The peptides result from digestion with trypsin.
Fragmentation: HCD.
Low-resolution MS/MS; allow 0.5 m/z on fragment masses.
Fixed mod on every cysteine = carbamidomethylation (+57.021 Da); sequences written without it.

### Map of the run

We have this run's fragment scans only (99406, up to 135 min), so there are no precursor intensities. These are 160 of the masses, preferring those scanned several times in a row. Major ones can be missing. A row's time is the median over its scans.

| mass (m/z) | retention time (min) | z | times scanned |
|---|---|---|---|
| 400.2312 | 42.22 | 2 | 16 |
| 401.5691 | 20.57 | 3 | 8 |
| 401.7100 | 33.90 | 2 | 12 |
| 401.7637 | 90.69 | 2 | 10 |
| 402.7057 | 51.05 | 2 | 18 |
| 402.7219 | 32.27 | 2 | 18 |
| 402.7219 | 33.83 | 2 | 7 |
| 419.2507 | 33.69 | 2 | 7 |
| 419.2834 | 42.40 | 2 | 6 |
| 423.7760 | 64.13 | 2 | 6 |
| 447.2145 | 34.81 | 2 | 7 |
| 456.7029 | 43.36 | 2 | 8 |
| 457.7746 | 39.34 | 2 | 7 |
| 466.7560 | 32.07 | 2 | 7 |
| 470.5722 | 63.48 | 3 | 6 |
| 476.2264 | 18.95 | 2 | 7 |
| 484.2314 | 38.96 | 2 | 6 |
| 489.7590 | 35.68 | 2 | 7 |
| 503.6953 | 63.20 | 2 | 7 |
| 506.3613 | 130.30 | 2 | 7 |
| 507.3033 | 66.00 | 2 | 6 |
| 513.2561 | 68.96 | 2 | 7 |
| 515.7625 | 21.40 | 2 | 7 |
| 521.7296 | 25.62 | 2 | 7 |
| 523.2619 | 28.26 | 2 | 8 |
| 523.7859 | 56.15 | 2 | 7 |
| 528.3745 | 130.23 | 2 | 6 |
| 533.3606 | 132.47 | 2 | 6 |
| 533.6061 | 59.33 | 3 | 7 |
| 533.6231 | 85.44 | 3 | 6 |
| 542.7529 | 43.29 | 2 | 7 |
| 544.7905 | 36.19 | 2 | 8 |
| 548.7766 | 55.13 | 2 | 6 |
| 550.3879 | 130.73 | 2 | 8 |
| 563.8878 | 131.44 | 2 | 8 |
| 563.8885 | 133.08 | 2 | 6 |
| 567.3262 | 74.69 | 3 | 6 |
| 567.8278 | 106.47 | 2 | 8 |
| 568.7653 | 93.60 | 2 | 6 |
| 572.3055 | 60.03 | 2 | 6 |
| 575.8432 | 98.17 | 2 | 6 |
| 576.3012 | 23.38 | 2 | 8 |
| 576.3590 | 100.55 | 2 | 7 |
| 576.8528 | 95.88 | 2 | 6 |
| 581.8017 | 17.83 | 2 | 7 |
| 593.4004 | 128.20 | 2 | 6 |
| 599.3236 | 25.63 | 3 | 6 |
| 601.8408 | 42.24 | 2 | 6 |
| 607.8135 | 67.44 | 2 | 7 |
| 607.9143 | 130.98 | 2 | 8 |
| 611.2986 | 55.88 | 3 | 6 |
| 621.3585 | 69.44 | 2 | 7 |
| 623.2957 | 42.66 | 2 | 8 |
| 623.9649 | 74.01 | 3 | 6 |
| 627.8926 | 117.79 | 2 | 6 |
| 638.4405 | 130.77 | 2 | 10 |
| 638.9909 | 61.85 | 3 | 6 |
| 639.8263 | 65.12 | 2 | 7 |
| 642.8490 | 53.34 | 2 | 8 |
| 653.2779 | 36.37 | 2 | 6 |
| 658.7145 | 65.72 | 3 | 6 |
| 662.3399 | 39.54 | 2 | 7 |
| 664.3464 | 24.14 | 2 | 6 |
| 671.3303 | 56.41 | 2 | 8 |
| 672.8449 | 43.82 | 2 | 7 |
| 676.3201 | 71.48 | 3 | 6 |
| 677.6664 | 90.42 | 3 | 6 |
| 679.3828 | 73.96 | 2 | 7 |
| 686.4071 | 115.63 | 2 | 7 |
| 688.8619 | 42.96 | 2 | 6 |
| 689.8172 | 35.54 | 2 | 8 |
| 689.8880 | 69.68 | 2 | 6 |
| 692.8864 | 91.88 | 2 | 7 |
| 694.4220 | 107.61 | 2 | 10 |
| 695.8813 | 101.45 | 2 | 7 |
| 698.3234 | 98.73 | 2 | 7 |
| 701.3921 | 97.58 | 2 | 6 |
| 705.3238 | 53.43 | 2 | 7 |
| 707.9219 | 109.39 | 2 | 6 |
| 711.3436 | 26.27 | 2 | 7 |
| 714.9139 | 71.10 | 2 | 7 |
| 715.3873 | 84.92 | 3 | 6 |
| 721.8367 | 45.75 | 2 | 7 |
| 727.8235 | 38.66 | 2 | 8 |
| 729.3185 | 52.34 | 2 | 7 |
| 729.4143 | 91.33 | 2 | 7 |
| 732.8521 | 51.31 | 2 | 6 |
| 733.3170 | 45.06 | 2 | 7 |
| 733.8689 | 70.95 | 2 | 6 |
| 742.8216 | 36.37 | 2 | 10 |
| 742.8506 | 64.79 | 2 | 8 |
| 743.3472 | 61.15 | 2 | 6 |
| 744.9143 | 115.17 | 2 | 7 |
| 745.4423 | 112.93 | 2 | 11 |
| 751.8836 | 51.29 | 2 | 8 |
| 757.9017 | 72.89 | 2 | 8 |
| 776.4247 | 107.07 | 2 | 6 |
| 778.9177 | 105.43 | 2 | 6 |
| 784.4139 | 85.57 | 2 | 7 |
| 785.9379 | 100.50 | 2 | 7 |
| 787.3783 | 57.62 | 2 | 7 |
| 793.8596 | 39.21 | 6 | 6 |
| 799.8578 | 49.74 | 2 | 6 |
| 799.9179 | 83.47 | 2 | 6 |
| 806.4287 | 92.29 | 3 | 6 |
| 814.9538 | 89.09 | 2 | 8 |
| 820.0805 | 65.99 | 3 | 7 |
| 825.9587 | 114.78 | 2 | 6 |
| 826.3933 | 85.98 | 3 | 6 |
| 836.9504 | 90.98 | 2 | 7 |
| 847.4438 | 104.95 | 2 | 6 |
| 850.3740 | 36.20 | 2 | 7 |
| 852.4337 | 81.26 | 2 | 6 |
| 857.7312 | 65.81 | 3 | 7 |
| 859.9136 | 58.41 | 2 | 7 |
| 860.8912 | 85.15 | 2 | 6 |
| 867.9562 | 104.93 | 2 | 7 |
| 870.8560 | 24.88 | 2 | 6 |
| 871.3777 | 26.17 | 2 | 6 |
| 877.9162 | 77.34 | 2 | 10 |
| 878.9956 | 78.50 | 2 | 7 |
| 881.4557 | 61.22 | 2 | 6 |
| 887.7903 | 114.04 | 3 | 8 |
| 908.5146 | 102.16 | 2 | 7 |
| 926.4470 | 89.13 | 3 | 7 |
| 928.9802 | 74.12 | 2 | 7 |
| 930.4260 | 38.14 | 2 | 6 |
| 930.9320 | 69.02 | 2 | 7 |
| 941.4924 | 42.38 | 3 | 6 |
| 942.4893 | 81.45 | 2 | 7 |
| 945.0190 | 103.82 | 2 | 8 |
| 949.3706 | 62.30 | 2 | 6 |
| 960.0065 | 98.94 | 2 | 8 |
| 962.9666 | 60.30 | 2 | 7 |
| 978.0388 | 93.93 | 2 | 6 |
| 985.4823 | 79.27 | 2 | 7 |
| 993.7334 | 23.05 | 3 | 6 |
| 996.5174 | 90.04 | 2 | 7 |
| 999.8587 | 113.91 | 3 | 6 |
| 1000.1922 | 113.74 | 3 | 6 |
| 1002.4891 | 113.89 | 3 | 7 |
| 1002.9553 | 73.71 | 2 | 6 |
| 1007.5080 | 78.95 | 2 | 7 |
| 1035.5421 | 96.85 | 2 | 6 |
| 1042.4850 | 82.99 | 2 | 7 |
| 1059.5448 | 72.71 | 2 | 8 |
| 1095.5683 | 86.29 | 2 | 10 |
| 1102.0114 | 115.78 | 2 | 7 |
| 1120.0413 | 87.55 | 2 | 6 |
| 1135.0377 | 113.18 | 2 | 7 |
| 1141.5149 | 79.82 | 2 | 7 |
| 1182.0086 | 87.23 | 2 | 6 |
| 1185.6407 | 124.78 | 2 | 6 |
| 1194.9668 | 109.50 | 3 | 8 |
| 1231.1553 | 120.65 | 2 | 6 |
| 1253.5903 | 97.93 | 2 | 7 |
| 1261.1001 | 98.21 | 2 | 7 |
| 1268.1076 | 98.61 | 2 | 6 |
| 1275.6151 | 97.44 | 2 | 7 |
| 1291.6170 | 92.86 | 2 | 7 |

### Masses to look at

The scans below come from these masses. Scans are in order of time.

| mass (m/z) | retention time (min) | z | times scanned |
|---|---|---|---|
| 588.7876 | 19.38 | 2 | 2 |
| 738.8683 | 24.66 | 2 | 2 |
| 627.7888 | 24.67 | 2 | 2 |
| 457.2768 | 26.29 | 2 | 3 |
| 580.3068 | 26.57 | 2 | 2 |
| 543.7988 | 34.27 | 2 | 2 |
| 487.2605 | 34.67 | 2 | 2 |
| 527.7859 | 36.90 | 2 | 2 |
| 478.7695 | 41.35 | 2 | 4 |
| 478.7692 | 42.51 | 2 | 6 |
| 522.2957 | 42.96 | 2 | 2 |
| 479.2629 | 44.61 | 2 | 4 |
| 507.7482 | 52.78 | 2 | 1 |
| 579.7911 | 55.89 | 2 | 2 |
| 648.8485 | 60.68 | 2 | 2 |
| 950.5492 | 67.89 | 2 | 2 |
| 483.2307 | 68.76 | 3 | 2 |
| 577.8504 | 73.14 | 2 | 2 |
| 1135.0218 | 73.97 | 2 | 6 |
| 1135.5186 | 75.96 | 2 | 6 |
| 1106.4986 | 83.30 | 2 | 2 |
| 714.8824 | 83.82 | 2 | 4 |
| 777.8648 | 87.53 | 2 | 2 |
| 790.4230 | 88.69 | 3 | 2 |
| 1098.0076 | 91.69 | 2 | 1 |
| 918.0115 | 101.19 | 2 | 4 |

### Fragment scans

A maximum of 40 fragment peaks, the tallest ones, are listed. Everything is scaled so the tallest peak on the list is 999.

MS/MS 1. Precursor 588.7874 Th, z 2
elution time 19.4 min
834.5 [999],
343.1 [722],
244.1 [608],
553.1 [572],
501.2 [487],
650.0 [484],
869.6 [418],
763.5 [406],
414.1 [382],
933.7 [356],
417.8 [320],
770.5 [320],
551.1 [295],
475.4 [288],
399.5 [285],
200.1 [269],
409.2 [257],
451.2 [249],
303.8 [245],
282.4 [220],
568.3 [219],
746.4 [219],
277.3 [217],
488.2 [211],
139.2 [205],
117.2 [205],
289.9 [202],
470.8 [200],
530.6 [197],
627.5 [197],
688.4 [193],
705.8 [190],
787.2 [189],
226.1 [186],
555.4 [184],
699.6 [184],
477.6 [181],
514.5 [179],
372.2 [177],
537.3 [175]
Potential peptides:
1) NEVAGAM[Oxidation]AQAAK	0.90
Ion assignments: y(2)-18 (200.1); b(2)-18 (226.1); b(2) (244.1); b(3) (343.1); b(4) (414.1); y(9)^2 (417.8); y(5) (488.2); y(8)-17 (746.4); y(8) (763.5); y(9) (834.5); y(10) (933.7)

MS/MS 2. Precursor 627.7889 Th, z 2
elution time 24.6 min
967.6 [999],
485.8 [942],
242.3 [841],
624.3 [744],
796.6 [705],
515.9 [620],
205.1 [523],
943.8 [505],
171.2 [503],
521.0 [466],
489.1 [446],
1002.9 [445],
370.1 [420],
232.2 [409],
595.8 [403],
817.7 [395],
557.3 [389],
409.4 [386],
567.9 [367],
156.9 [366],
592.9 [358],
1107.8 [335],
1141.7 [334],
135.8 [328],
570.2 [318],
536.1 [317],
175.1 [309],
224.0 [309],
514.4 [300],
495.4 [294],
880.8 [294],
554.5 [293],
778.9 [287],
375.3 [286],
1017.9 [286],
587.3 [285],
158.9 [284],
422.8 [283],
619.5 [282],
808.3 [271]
Potential peptides:
1) DATSGQATYGAGR	0.95
Ion assignments: a(2) (158.9); y(1) (175.1); y(2) (232.2); b(4) (375.3); y(12)^2 (570.2); y(6) (624.3); y(10) (967.6)

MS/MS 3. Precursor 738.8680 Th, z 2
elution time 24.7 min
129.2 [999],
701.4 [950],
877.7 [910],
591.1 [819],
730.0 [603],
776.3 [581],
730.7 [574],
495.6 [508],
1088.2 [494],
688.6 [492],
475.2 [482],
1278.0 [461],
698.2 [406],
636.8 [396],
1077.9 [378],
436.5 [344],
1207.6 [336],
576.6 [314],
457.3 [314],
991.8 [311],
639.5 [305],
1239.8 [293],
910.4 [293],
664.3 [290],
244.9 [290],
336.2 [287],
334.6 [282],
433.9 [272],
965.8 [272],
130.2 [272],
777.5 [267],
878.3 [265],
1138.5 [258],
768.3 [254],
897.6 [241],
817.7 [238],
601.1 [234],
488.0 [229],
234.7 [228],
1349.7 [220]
Potential peptides:
1) KAAESLTGDEATGAR	0.90
Ion assignments: y(5) (475.2); y(13)^2 (639.5); b(7) (701.4); prec-18^2 (730.0); y(8) (776.3); y(8) isotope (777.5); y(9) (877.7); y(11) (1077.9); y(13) (1278.0)

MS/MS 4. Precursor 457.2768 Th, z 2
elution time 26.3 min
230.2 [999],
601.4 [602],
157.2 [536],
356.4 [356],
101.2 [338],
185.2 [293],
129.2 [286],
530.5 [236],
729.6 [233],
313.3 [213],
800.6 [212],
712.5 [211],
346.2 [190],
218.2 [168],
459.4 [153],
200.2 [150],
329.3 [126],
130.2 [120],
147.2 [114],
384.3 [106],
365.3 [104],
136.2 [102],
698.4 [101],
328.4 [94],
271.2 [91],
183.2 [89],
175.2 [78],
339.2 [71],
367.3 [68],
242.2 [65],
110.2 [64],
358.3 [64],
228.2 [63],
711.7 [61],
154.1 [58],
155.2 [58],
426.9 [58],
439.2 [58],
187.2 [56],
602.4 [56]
Potential peptides:
1) LAQAALQAK	0.99
Ion assignments: y(1)-18 (129.2); y(1) (147.2); a(2) (157.2); b(2) (185.2); y(2)-18 (200.2); y(2) (218.2); y(4)^2 (230.2); b(3) (313.3); y(3)-17 (329.3); y(3) (346.2); y(7)^2 (365.3); b(4)-17 (367.3); b(4) (384.3); y(4) (459.4); y(5) (530.5); y(6) (601.4); y(6) isotope (602.4); y(7)-17 (712.5); y(7) (729.6); y(8) (800.6)

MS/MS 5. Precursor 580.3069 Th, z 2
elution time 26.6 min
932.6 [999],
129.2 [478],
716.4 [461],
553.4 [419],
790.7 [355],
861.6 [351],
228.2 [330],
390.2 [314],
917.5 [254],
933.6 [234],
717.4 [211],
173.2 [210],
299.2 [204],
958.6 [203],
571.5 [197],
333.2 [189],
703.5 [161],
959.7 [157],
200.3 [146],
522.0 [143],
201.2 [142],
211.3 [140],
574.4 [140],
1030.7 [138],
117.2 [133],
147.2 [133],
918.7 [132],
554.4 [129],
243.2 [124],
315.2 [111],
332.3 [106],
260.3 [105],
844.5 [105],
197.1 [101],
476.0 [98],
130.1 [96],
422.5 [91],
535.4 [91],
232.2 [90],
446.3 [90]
Potential peptides:
1) VQAASEQISAR	0.99
Ion assignments: a(2) (200.3); b(2)-17 (211.3); b(2) (228.2); b(3) (299.2); y(3) (333.2); y(4) (446.3); y(10)-18^2 (522.0); prec-18^2 (571.5); y(5) (574.4); y(6) (703.5); y(7) (790.7); y(8)-17 (844.5); y(8) (861.6); y(9) (932.6); y(9) isotope (933.6)

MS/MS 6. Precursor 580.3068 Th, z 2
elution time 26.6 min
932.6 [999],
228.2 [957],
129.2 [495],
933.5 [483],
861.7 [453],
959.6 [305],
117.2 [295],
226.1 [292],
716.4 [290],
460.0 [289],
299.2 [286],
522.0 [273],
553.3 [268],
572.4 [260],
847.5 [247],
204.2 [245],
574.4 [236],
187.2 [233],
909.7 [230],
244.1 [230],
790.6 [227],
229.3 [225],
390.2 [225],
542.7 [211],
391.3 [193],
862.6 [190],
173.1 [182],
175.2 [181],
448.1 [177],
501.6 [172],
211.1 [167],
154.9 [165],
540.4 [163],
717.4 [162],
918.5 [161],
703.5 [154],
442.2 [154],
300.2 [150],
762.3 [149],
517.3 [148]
The same precursor as scan 5 and at about the same time. Recurring here: that scan's b(2), b(3), y(5), y(6), y(7), y(8) and y(9).
Potential peptides:
1) VQAASEQISAR	0.99
Ion assignments: y(1) (175.2); b(2) (228.2); b(3) (299.2); y(5) (574.4); y(6) (703.5); y(7) (790.6); y(8) (861.7); y(8) isotope (862.6); y(9) (932.6); y(9) isotope (933.5)

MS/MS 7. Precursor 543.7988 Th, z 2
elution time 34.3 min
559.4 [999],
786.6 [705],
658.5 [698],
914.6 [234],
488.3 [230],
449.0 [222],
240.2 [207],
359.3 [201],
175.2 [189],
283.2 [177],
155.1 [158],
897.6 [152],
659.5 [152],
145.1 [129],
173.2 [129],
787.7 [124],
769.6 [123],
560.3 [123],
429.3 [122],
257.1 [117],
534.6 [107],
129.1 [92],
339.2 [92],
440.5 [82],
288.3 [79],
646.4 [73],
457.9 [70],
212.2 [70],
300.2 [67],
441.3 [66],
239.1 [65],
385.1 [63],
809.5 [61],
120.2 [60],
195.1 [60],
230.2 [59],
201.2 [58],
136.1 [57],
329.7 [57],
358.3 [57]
Potential peptides:
1) ATQQVAEALR	0.99
Ion assignments: a(2) (145.1); b(2)-18 (155.1); b(2) (173.2); y(1) (175.2); b(3)-18 (283.2); y(2) (288.3); y(3) (359.3); b(4) (429.3); y(8)-18^2 (449.0); y(8)^2 (457.9); y(4) (488.3); y(5) (559.4); y(5) isotope (560.3); y(6) (658.5); y(6) isotope (659.5); y(7)-17 (769.6); y(7) (786.6); y(7) isotope (787.7); y(8)-17 (897.6); y(8) (914.6)

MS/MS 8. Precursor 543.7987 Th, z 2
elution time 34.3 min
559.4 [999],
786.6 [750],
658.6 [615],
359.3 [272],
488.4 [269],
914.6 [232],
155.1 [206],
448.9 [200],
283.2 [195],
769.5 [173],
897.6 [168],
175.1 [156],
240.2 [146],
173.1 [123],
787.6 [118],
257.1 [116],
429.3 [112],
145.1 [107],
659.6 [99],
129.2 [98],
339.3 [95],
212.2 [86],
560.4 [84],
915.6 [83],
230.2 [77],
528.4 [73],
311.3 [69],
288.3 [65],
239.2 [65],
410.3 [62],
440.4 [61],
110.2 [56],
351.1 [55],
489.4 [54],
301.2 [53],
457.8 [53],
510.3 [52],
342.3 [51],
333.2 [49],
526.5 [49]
Same precursor as scan 7 and at about the same time. Recurring here: scan 7's y(2), y(3), y(4), y(5), y(6), y(7), y(8) and y(8)^2.
Potential peptides:
1) ATQQVAEALR	0.99
Ion assignments: a(2) (145.1); b(2)-18 (155.1); b(2) (173.1); y(1) (175.1); b(3)-18 (283.2); y(2) (288.3); b(3) (301.2); y(3)-17 (342.3); y(3) (359.3); b(4) (429.3); y(8)-18^2 (448.9); y(8)^2 (457.8); y(4) (488.4); y(4) isotope (489.4); b(5)-18 (510.3); b(5) (528.4); y(5) (559.4); y(5) isotope (560.4); y(6) (658.6); y(6) isotope (659.6); y(7)-17 (769.5); y(7) (786.6); y(7) isotope (787.6); y(8)-17 (897.6); y(8) (914.6); y(8) isotope (915.6)

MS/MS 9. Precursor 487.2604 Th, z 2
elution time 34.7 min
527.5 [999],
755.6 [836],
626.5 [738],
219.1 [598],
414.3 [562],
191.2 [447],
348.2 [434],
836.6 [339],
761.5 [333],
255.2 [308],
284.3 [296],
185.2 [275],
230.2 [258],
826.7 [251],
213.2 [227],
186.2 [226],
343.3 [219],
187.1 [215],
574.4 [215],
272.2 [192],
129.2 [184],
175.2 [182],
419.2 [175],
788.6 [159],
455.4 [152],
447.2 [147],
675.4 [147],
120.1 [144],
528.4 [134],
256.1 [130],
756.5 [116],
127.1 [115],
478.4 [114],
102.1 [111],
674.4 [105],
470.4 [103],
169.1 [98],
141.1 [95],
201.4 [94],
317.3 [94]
Potential peptides:
1) M[Oxidation]AEVLAAPR	0.99
Ion assignments: a(1) (120.1); y(1) (175.2); a(2) (191.2); b(2) (219.1); y(2)-17 (255.2); y(2) (272.2); y(3) (343.3); b(3) (348.2); y(4) (414.3); b(4) (447.2); prec-18^2 (478.4); y(5) (527.5); y(5) isotope (528.4); y(6) (626.5); a(7) (674.4); y(7) (755.6); y(7) isotope (756.5); y(8) (826.7)

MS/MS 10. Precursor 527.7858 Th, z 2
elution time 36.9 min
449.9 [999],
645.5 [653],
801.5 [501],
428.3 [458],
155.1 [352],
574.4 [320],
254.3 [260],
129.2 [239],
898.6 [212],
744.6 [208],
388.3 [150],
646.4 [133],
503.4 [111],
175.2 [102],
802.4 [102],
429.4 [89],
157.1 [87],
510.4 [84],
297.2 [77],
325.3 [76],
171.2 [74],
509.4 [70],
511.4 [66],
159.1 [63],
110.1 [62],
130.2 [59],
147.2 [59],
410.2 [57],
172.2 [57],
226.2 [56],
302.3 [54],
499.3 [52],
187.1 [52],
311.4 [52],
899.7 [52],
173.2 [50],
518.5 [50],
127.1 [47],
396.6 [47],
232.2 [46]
Potential peptides:
1) GVPGVAADNVR	0.99
Ion assignments: a(2) (129.2); b(2) (157.1); y(1) (175.2); a(3) (226.2); b(3) (254.3); b(4) (311.4); y(3) (388.3); y(9)^2 (449.9); y(4) (503.4); y(5) (574.4); y(6) (645.5); y(6) isotope (646.4); y(7) (744.6); y(8) (801.5); y(8) isotope (802.4); y(9) (898.6); y(9) isotope (899.7)

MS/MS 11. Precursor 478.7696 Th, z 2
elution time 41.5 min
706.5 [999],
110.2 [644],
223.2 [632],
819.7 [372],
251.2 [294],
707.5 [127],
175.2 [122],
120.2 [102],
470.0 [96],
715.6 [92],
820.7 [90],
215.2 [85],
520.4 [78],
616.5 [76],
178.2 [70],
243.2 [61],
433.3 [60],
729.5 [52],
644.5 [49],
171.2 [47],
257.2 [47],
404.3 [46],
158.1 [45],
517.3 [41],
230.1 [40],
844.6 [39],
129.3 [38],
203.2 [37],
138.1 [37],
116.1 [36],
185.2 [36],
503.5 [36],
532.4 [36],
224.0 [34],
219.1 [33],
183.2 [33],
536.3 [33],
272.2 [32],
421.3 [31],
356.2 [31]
Potential peptides:
1) HIGEVFVR	0.99
Ion assignments: F immonium (120.2); y(1)-17 (158.1); y(1) (175.2); a(2) (223.2); b(2) (251.2); y(2)-17 (257.2); y(3)-17 (404.3); y(3) (421.3); prec-18^2 (470.0); y(4)-17 (503.5); y(4) (520.4); b(5) (536.3); y(6) (706.5); y(6) isotope (707.5); y(7) (819.7); y(7) isotope (820.7)

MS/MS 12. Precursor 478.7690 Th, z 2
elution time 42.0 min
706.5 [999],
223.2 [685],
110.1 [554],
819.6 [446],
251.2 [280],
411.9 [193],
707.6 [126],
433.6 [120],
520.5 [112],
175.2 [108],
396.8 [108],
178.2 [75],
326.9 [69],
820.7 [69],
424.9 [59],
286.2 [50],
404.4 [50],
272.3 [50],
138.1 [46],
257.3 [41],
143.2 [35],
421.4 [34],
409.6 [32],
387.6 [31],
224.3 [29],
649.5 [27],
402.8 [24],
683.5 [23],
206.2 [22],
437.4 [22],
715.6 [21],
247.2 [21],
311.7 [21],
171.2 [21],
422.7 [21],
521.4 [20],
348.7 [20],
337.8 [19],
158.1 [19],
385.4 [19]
Same precursor as scan 11. Shared peaks include scan 11's b(2), y(1), y(3), y(4), y(6) and y(7).
Potential peptides:
1) HIGEVFVR	0.99
Ion assignments: y(1)-17 (158.1); y(1) (175.2); a(2) (223.2); b(2) (251.2); y(2)-17 (257.3); y(3)-17 (404.4); y(3) (421.4); b(4) (437.4); y(4) (520.5); y(4) isotope (521.4); y(5) (649.5); b(6) (683.5); y(6) (706.5); y(6) isotope (707.6); y(7) (819.6); y(7) isotope (820.7)

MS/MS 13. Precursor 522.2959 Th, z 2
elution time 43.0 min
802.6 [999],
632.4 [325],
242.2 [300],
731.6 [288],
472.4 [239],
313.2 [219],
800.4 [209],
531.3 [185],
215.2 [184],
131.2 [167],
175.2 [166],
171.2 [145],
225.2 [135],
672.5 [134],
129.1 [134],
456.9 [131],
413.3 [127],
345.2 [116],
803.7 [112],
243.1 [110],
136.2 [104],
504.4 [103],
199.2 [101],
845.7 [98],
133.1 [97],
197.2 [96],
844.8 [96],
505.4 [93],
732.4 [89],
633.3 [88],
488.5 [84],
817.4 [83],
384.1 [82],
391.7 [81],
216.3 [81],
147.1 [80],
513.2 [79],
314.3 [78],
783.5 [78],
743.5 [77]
Potential peptides:
1) IQAVTGELGR	0.99
Ion assignments: y(1) (175.2); y(2)-17 (215.2); b(2)-17 (225.2); b(2) (242.2); b(3) (313.2); y(3) (345.2); y(5) (531.3); y(6) (632.4); y(6) isotope (633.3); y(7) (731.6); y(7) isotope (732.4); y(8) (802.6); y(8) isotope (803.7)

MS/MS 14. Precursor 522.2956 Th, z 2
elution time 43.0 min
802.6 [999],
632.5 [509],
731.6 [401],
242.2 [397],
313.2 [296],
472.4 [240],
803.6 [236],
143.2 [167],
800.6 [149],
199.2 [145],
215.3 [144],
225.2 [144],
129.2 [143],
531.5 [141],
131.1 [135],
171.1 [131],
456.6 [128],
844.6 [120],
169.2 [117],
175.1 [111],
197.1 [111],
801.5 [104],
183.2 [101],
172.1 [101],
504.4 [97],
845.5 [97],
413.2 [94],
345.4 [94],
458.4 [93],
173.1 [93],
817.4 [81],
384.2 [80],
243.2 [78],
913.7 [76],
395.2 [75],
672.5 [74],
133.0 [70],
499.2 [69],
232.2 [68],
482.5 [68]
Same precursor as scan 13 and at about the same time. Shared peaks include scan 13's b(2), b(3), y(1), y(3), y(5), y(6), y(7) and y(8).
Potential peptides:
1) IQAVTGELGR	0.99
Ion assignments: y(1) (175.1); y(2)-17 (215.3); b(2)-17 (225.2); y(2) (232.2); b(2) (242.2); b(3) (313.2); y(3) (345.4); b(4)-17 (395.2); y(5) (531.5); y(6) (632.5); y(7) (731.6); y(8) (802.6); y(8) isotope (803.6); y(9)-17 (913.7)

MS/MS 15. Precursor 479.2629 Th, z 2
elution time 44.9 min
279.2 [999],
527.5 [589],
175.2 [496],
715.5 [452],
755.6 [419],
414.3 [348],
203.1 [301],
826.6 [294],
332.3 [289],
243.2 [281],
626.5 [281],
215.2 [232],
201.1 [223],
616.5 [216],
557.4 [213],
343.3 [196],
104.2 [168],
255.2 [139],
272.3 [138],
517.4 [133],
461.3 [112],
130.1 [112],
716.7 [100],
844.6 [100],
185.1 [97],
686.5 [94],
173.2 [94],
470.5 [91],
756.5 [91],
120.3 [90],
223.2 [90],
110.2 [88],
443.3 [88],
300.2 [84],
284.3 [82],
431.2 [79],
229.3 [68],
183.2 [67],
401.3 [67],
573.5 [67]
Against scan 9, the neutral mass is about 16.00 Da lighter. Recurring here: scan 9's y(2), y(3), y(4), y(5), y(6), y(7) and y(8). Moved by the same mass: that scan's b(2) to 203.1, b(3) to 332.3, b(4) to 431.2.
Potential peptides:
1) MAEVLAAPR	0.99
Ion assignments: a(2) or y(1) (175.2); b(2)-18 (185.1); b(2) (203.1); y(2)-17 (255.2); y(2) (272.3); b(3) (332.3); y(3) (343.3); y(4) (414.3); b(4) (431.2); prec-18^2 (470.5); y(5) (527.5); y(6) (626.5); b(7) (686.5); y(7) (755.6); y(7) isotope (756.5); y(8) (826.6)

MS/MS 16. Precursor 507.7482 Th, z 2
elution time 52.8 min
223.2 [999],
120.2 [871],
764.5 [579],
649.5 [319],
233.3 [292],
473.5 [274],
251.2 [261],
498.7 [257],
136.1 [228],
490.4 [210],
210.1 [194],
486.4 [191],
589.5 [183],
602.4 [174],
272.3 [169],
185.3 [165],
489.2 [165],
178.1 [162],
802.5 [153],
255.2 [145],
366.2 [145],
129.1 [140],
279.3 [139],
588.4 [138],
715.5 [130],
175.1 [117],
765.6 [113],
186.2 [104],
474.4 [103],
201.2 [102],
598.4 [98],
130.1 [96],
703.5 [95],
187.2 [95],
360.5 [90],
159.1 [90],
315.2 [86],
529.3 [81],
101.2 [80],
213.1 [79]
Potential peptides:
1) SYDYTLPR	0.99
Ion assignments: Y immonium (136.1); y(1) (175.1); a(2) (223.2); b(2)-18 (233.3); b(2) (251.2); y(2) (272.3); b(3) (366.2); y(4) (486.4); prec-18^2 (498.7); b(4) (529.3); y(5) (649.5); y(6) (764.5); y(6) isotope (765.6)

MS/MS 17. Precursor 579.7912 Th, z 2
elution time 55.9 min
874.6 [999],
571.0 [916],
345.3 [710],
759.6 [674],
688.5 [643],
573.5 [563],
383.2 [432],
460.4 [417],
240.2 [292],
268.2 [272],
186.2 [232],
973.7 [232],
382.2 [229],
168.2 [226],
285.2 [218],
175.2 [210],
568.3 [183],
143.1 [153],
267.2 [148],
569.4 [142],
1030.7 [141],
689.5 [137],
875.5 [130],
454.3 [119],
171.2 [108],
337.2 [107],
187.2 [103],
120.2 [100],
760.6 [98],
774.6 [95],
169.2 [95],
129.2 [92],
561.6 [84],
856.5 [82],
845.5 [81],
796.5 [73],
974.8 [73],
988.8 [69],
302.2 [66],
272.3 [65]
Potential peptides: none found

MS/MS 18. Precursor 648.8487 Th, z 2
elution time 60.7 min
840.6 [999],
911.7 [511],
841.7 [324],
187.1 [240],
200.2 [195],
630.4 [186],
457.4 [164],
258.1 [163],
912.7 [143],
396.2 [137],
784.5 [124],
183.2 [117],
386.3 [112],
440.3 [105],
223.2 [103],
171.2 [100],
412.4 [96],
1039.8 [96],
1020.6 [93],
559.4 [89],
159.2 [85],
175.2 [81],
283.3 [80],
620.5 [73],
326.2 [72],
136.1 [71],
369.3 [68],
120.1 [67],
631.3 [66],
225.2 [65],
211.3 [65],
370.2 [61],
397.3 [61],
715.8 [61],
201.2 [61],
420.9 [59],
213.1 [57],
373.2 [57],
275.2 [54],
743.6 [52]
Potential peptides:
1) DAAQAPLAAEALR	0.99
Ion assignments: a(2) (159.2); y(1) (175.2); b(2) (187.1); b(3) (258.1); b(4)-17 (369.3); b(4) (386.3); y(8)^2 (420.9); b(5)-17 (440.3); b(5) (457.4); y(5) (559.4); y(6) (630.4); y(6) isotope (631.3); y(7) (743.6); y(8) (840.6); y(8) isotope (841.7); y(9) (911.7); y(9) isotope (912.7); y(10) (1039.8)

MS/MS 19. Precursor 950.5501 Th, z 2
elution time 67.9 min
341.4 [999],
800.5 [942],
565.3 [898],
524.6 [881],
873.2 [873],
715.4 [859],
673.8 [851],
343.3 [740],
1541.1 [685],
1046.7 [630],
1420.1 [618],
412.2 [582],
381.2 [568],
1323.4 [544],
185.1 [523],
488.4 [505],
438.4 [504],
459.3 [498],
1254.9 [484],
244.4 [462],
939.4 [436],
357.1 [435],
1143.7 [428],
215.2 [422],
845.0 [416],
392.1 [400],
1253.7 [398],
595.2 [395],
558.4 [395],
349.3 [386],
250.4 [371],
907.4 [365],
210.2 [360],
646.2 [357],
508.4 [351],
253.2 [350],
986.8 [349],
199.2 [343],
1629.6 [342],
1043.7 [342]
Potential peptides:
1) LANLAYDSGKPVIVVVNK	0.90
Ion assignments: b(2) (185.1); b(4) (412.2); y(4) (459.3); y(5) (558.4); b(6) (646.2); y(12) (1254.9)

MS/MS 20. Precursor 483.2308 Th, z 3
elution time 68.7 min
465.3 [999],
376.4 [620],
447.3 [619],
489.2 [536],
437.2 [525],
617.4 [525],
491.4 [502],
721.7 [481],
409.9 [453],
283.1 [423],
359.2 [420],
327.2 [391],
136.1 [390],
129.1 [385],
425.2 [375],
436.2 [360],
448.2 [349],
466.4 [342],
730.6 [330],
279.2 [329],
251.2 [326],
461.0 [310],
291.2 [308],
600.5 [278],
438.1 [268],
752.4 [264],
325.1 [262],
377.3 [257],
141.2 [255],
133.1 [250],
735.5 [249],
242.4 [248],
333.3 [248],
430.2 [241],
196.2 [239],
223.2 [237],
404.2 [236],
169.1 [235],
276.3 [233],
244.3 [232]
Potential peptides: no peptide assigned

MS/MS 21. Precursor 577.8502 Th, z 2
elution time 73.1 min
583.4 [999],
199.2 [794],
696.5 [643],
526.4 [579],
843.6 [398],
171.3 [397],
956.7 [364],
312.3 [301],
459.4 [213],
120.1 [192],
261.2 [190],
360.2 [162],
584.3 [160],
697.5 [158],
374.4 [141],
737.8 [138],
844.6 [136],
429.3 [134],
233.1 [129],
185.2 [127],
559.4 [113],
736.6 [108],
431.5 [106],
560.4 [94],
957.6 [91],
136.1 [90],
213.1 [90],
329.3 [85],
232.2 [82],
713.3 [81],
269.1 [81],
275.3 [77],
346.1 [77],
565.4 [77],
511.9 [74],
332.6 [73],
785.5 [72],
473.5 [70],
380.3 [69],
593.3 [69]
Potential peptides:
1) VVIFLGPPGAGK	0.99
Ion assignments: F immonium (120.1); a(2) (171.3); b(2) (199.2); y(3) (275.3); b(3) (312.3); y(5) (429.3); a(4) (431.5); b(4) (459.4); y(6) (526.4); y(7)-18 (565.4); y(7) (583.4); y(7) isotope (584.3); y(8) (696.5); y(8) isotope (697.5); y(9) (843.6); y(9) isotope (844.6); y(10) (956.7); y(10) isotope (957.6)

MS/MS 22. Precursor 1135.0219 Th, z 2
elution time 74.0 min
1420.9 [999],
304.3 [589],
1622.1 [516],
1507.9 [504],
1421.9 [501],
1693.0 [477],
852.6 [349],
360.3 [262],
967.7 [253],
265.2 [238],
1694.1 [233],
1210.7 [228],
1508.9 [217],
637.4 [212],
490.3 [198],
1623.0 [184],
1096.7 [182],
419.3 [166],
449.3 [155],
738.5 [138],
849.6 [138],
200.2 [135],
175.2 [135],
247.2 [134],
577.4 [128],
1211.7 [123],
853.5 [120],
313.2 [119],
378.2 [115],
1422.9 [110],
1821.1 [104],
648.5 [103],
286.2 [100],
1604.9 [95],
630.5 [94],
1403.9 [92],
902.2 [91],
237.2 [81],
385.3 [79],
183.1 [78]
Potential peptides:
1) YTIAQANSPLNEDNTFADER	0.99
Ion assignments: y(1) (175.2); a(2) (237.2); b(2)-18 (247.2); b(2) (265.2); y(2)-18 (286.2); y(2) (304.3); b(3)-18 (360.3); b(3) (378.2); y(3) (419.3); b(4) (449.3); y(4) (490.3); b(5) (577.4); b(6)-18 (630.5); y(5) (637.4); b(6) (648.5); y(6) (738.5); b(8) (849.6); y(7) (852.6); y(7) isotope (853.5); y(16)-18^2 (902.2); y(8) (967.7); y(9) (1096.7); y(10) (1210.7); y(10) isotope (1211.7); y(12)-17 (1403.9); y(12) (1420.9); y(12) isotope (1421.9); y(13) (1507.9); y(13) isotope (1508.9); y(14)-17 or a(15) (1604.9); y(14) (1622.1); y(14) isotope (1623.0); y(15) (1693.0); y(15) isotope (1694.1); y(16) (1821.1)

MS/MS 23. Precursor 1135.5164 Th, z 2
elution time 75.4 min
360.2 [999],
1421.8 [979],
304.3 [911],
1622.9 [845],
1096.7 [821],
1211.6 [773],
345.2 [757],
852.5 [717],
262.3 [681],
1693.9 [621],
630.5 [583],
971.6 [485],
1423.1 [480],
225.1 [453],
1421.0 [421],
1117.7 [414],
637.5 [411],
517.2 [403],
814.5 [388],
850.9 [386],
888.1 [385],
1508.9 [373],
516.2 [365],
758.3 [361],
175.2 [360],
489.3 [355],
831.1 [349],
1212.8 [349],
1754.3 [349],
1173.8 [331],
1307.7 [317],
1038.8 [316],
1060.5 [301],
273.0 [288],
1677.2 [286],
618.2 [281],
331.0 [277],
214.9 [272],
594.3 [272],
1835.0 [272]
Relative to scan 22, the neutral mass is about 0.99 Da heavier. Recurring here: that scan's y(1), y(2), y(5), y(7) and y(9).
Potential peptides:
1) YTIAQANSPLN[Deamidated]EDNTFADER	0.90
Ion assignments: y(1) (175.2); y(2) (304.3); b(6)-18 (630.5); y(5) (637.5); y(7) (852.5); y(9) (1096.7); y(10) (1211.6); y(10) isotope (1212.8); y(12) (1421.8); y(13) (1508.9); y(14) (1622.9); y(15) (1693.9); b(17)-17 (1835.0)

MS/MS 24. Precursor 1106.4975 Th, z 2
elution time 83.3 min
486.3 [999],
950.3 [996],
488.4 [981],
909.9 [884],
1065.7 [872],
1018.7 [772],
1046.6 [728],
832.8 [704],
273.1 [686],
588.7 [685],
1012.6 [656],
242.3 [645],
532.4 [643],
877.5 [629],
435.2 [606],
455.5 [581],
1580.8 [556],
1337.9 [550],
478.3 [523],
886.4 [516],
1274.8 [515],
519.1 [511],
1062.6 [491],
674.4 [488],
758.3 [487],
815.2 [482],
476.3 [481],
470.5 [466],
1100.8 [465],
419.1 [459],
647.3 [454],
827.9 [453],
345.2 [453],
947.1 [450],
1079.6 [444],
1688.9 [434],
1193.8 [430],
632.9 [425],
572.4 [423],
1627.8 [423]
Potential peptides: unassigned

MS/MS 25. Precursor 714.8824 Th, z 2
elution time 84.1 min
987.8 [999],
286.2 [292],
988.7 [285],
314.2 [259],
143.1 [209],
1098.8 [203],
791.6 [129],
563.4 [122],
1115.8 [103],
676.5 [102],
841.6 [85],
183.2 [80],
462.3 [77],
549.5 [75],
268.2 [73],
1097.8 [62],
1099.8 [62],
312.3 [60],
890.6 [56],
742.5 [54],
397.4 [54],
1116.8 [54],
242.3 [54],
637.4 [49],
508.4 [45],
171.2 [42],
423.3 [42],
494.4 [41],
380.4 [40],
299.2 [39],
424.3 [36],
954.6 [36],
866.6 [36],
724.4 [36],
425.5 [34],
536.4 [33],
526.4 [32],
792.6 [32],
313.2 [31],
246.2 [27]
Potential peptides:
1) [Acetyl]-TGIQPVDITSEVK	0.99
Ion assignments: b(2)-18 (183.2); y(2) (246.2); a(3) (286.2); b(3) (314.2); y(4) (462.3); y(9)^2 (494.4); y(5) (563.4); y(6) (676.5); y(7) (791.6); y(7) isotope (792.6); b(8) (866.6); y(8) (890.6); y(9) (987.8); y(9) isotope (988.7); y(10)-18 (1097.8); y(10)-17 (1098.8); y(10)-17 isotope (1099.8); y(10) (1115.8); y(10) isotope (1116.8)

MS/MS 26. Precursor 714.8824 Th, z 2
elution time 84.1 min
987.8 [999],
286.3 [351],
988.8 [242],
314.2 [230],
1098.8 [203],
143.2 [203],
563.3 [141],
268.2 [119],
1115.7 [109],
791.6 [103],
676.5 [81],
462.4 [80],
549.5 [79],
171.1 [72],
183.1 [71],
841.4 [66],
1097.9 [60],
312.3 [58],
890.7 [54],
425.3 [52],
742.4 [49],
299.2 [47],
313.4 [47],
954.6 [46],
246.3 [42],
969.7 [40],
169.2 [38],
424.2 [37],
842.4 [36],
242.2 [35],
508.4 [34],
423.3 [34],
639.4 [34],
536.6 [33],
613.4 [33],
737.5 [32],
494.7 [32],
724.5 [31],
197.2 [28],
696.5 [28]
The same precursor as scan 25 and at about the same time. The peaks in common include that scan's y(2), y(4), y(5), y(6), y(7), y(8), y(9) and y(10).
Potential peptides:
1) [Acetyl]-TGIQPVDITSEVK	0.99
Ion assignments: b(2)-18 (183.1); y(2) (246.3); a(3) (286.3); b(3) (314.2); b(4)-18 (424.2); b(4)-17 (425.3); y(4) (462.4); y(5) (563.3); y(6) (676.5); y(7) (791.6); y(8) (890.7); y(9)-18 (969.7); y(9) (987.8); y(9) isotope (988.8); y(10)-17 (1098.8); y(10) (1115.7)

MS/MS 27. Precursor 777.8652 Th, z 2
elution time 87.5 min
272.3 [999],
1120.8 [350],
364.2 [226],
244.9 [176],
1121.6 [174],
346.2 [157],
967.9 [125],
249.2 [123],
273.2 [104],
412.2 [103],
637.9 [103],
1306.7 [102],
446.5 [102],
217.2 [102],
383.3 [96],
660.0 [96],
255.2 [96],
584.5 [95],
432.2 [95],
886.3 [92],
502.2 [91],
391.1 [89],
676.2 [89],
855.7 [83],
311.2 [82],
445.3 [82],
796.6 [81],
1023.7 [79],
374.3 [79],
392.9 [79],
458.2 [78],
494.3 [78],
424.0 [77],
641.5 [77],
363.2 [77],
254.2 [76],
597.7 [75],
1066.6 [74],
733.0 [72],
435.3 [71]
Potential peptides:
1) FTDAPFEAFAADPR	0.99
Ion assignments: b(2) (249.2); y(2)-18 (254.2); y(2)-17 (255.2); y(2) (272.3); b(3)-18 (346.2); b(3) (364.2); y(7)^2 (374.3); b(4) (435.3); y(4) (458.2); y(9) (1023.7); y(10) (1120.8); y(10) isotope (1121.6); y(12) (1306.7)

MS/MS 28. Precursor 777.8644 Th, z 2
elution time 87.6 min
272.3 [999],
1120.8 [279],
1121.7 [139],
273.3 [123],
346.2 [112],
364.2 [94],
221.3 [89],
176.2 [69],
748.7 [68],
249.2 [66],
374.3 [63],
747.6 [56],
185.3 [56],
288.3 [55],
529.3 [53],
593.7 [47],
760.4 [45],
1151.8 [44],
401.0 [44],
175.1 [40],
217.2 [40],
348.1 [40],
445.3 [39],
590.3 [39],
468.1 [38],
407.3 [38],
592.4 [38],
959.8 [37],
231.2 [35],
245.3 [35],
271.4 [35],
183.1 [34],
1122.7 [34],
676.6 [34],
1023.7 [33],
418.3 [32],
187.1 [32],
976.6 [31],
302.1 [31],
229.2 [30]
The same precursor as scan 27 and at about the same time. The peaks in common include that scan's b(2), b(3), y(2), y(7)^2, y(9) and y(10).
Potential peptides:
1) FTDAPFEAFAADPR	0.99
Ion assignments: y(1) (175.1); a(2) (221.3); b(2)-18 (231.2); b(2) (249.2); y(2) (272.3); b(3)-18 (346.2); b(3) (364.2); y(7)^2 (374.3); a(4) (407.3); y(5) (529.3); y(9) (1023.7); y(10) (1120.8); y(10) isotope (1121.7)

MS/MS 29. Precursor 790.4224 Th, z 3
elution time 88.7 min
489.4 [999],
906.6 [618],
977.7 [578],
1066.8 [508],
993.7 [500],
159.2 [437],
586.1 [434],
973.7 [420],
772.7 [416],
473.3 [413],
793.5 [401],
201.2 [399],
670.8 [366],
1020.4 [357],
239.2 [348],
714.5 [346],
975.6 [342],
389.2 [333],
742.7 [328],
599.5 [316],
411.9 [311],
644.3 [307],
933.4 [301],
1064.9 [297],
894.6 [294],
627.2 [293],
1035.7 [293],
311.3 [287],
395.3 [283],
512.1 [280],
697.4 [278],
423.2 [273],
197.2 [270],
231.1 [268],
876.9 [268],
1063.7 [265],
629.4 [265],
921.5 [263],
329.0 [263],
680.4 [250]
Potential peptides:
1) HAGEGLLDLAIGGTAVGTGLNAHPK	0.90
Ion assignments: b(4) (395.3); y(15)^2 (697.4); b(8) (793.5); y(9) (894.6); b(9) (906.6); b(10) (977.7); y(10) (993.7); b(23)^2 (1063.7); y(11) (1064.9)

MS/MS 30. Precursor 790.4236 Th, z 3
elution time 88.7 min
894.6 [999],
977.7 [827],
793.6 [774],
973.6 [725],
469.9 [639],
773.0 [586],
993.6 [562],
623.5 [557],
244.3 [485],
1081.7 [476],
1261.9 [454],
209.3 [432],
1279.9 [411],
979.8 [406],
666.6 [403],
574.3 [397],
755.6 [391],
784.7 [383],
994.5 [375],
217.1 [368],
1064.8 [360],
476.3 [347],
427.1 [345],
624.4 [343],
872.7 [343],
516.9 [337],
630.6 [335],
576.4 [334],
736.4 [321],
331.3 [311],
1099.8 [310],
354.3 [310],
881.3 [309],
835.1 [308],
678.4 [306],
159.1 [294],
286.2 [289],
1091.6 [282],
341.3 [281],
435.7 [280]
Same precursor as scan 29 and at about the same time. Shared peaks include scan 29's b(8), b(10), y(9), y(10) and y(11).
Potential peptides:
1) HAGEGLLDLAIGGTAVGTGLNAHPK	0.90
Ion assignments: b(2) (209.3); y(2) (244.3); b(7) (678.4); y(7) (736.4); prec-18^3 (784.7); b(8) (793.6); y(9) (894.6); b(10) (977.7); y(10) (993.6); y(10) isotope (994.5); y(11) (1064.8); y(14) (1279.9)

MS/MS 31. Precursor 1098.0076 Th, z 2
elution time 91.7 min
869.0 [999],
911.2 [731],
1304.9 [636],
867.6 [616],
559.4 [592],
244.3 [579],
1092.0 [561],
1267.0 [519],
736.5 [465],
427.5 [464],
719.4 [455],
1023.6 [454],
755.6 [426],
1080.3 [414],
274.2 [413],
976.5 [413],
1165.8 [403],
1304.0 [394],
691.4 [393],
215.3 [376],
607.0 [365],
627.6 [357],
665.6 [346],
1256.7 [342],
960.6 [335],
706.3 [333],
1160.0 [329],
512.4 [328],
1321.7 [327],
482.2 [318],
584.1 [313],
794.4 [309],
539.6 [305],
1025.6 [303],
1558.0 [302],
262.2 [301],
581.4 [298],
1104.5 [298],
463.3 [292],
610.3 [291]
Potential peptides:
1) QDFLQQNGFDPVDASASMPK	0.60
2) other	0.40
Ion assignments: y(2) or b(2) (244.3); y(11)^2 (559.4); y(7) (691.4); y(18)^2 (976.5); y(13) (1321.7)

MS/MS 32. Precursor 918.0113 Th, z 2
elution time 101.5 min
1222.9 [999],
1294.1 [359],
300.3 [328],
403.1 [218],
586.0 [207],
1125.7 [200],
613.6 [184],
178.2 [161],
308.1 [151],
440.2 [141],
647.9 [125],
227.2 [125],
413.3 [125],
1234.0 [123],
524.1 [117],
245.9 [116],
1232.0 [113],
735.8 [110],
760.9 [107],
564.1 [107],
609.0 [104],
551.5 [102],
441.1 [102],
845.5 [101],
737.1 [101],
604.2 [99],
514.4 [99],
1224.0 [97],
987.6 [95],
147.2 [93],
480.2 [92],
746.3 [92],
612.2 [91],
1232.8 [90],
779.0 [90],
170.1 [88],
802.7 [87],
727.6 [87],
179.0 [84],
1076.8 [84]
Potential peptides:
1) ELGLEAPPLLTELPAGSK	0.90
Ion assignments: y(1) (147.2); b(3) (300.3); b(4) (413.3); a(5) (514.4); y(12)^2 (612.2); b(6) (613.6); y(13)^2 (647.9); y(8) (802.7); y(11) (1125.7); y(12) (1222.9); y(12) isotope (1224.0); y(13) (1294.1)

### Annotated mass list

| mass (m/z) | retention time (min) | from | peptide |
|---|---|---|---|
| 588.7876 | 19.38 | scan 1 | NEVAGAM[Oxidation]AQAAK |
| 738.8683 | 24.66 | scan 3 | KAAESLTGDEATGAR |
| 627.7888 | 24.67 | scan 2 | DATSGQATYGAGR |
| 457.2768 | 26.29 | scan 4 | LAQAALQAK |
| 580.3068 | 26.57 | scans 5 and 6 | VQAASEQISAR |
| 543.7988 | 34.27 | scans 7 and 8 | ATQQVAEALR |
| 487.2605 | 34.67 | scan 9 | M[Oxidation]AEVLAAPR |
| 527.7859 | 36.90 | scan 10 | GVPGVAADNVR |
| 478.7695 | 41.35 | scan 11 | HIGEVFVR |
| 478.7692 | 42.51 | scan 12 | HIGEVFVR |
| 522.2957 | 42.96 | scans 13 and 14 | IQAVTGELGR |
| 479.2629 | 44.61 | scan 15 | MAEVLAAPR |
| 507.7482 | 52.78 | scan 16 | SYDYTLPR |
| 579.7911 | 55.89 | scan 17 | unknown |
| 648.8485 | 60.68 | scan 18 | DAAQAPLAAEALR |
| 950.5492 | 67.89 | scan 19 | LANLAYDSGKPVIVVVNK |
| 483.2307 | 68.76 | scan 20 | unknown |
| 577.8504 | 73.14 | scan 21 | VVIFLGPPGAGK |
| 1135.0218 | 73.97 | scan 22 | YTIAQANSPLNEDNTFADER |
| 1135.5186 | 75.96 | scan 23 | YTIAQANSPLN[Deamidated]EDNTFADER |
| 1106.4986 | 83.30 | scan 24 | unknown |
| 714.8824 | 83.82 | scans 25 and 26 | [Acetyl]-TGIQPVDITSEVK |
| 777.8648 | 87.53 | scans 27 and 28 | FTDAPFEAFAADPR |
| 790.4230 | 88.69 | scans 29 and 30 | HAGEGLLDLAIGGTAVGTGLNAHPK |
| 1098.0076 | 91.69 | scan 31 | QDFLQQNGFDPVDASASMPK (uncertain) |
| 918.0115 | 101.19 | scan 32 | ELGLEAPPLLTELPAGSK |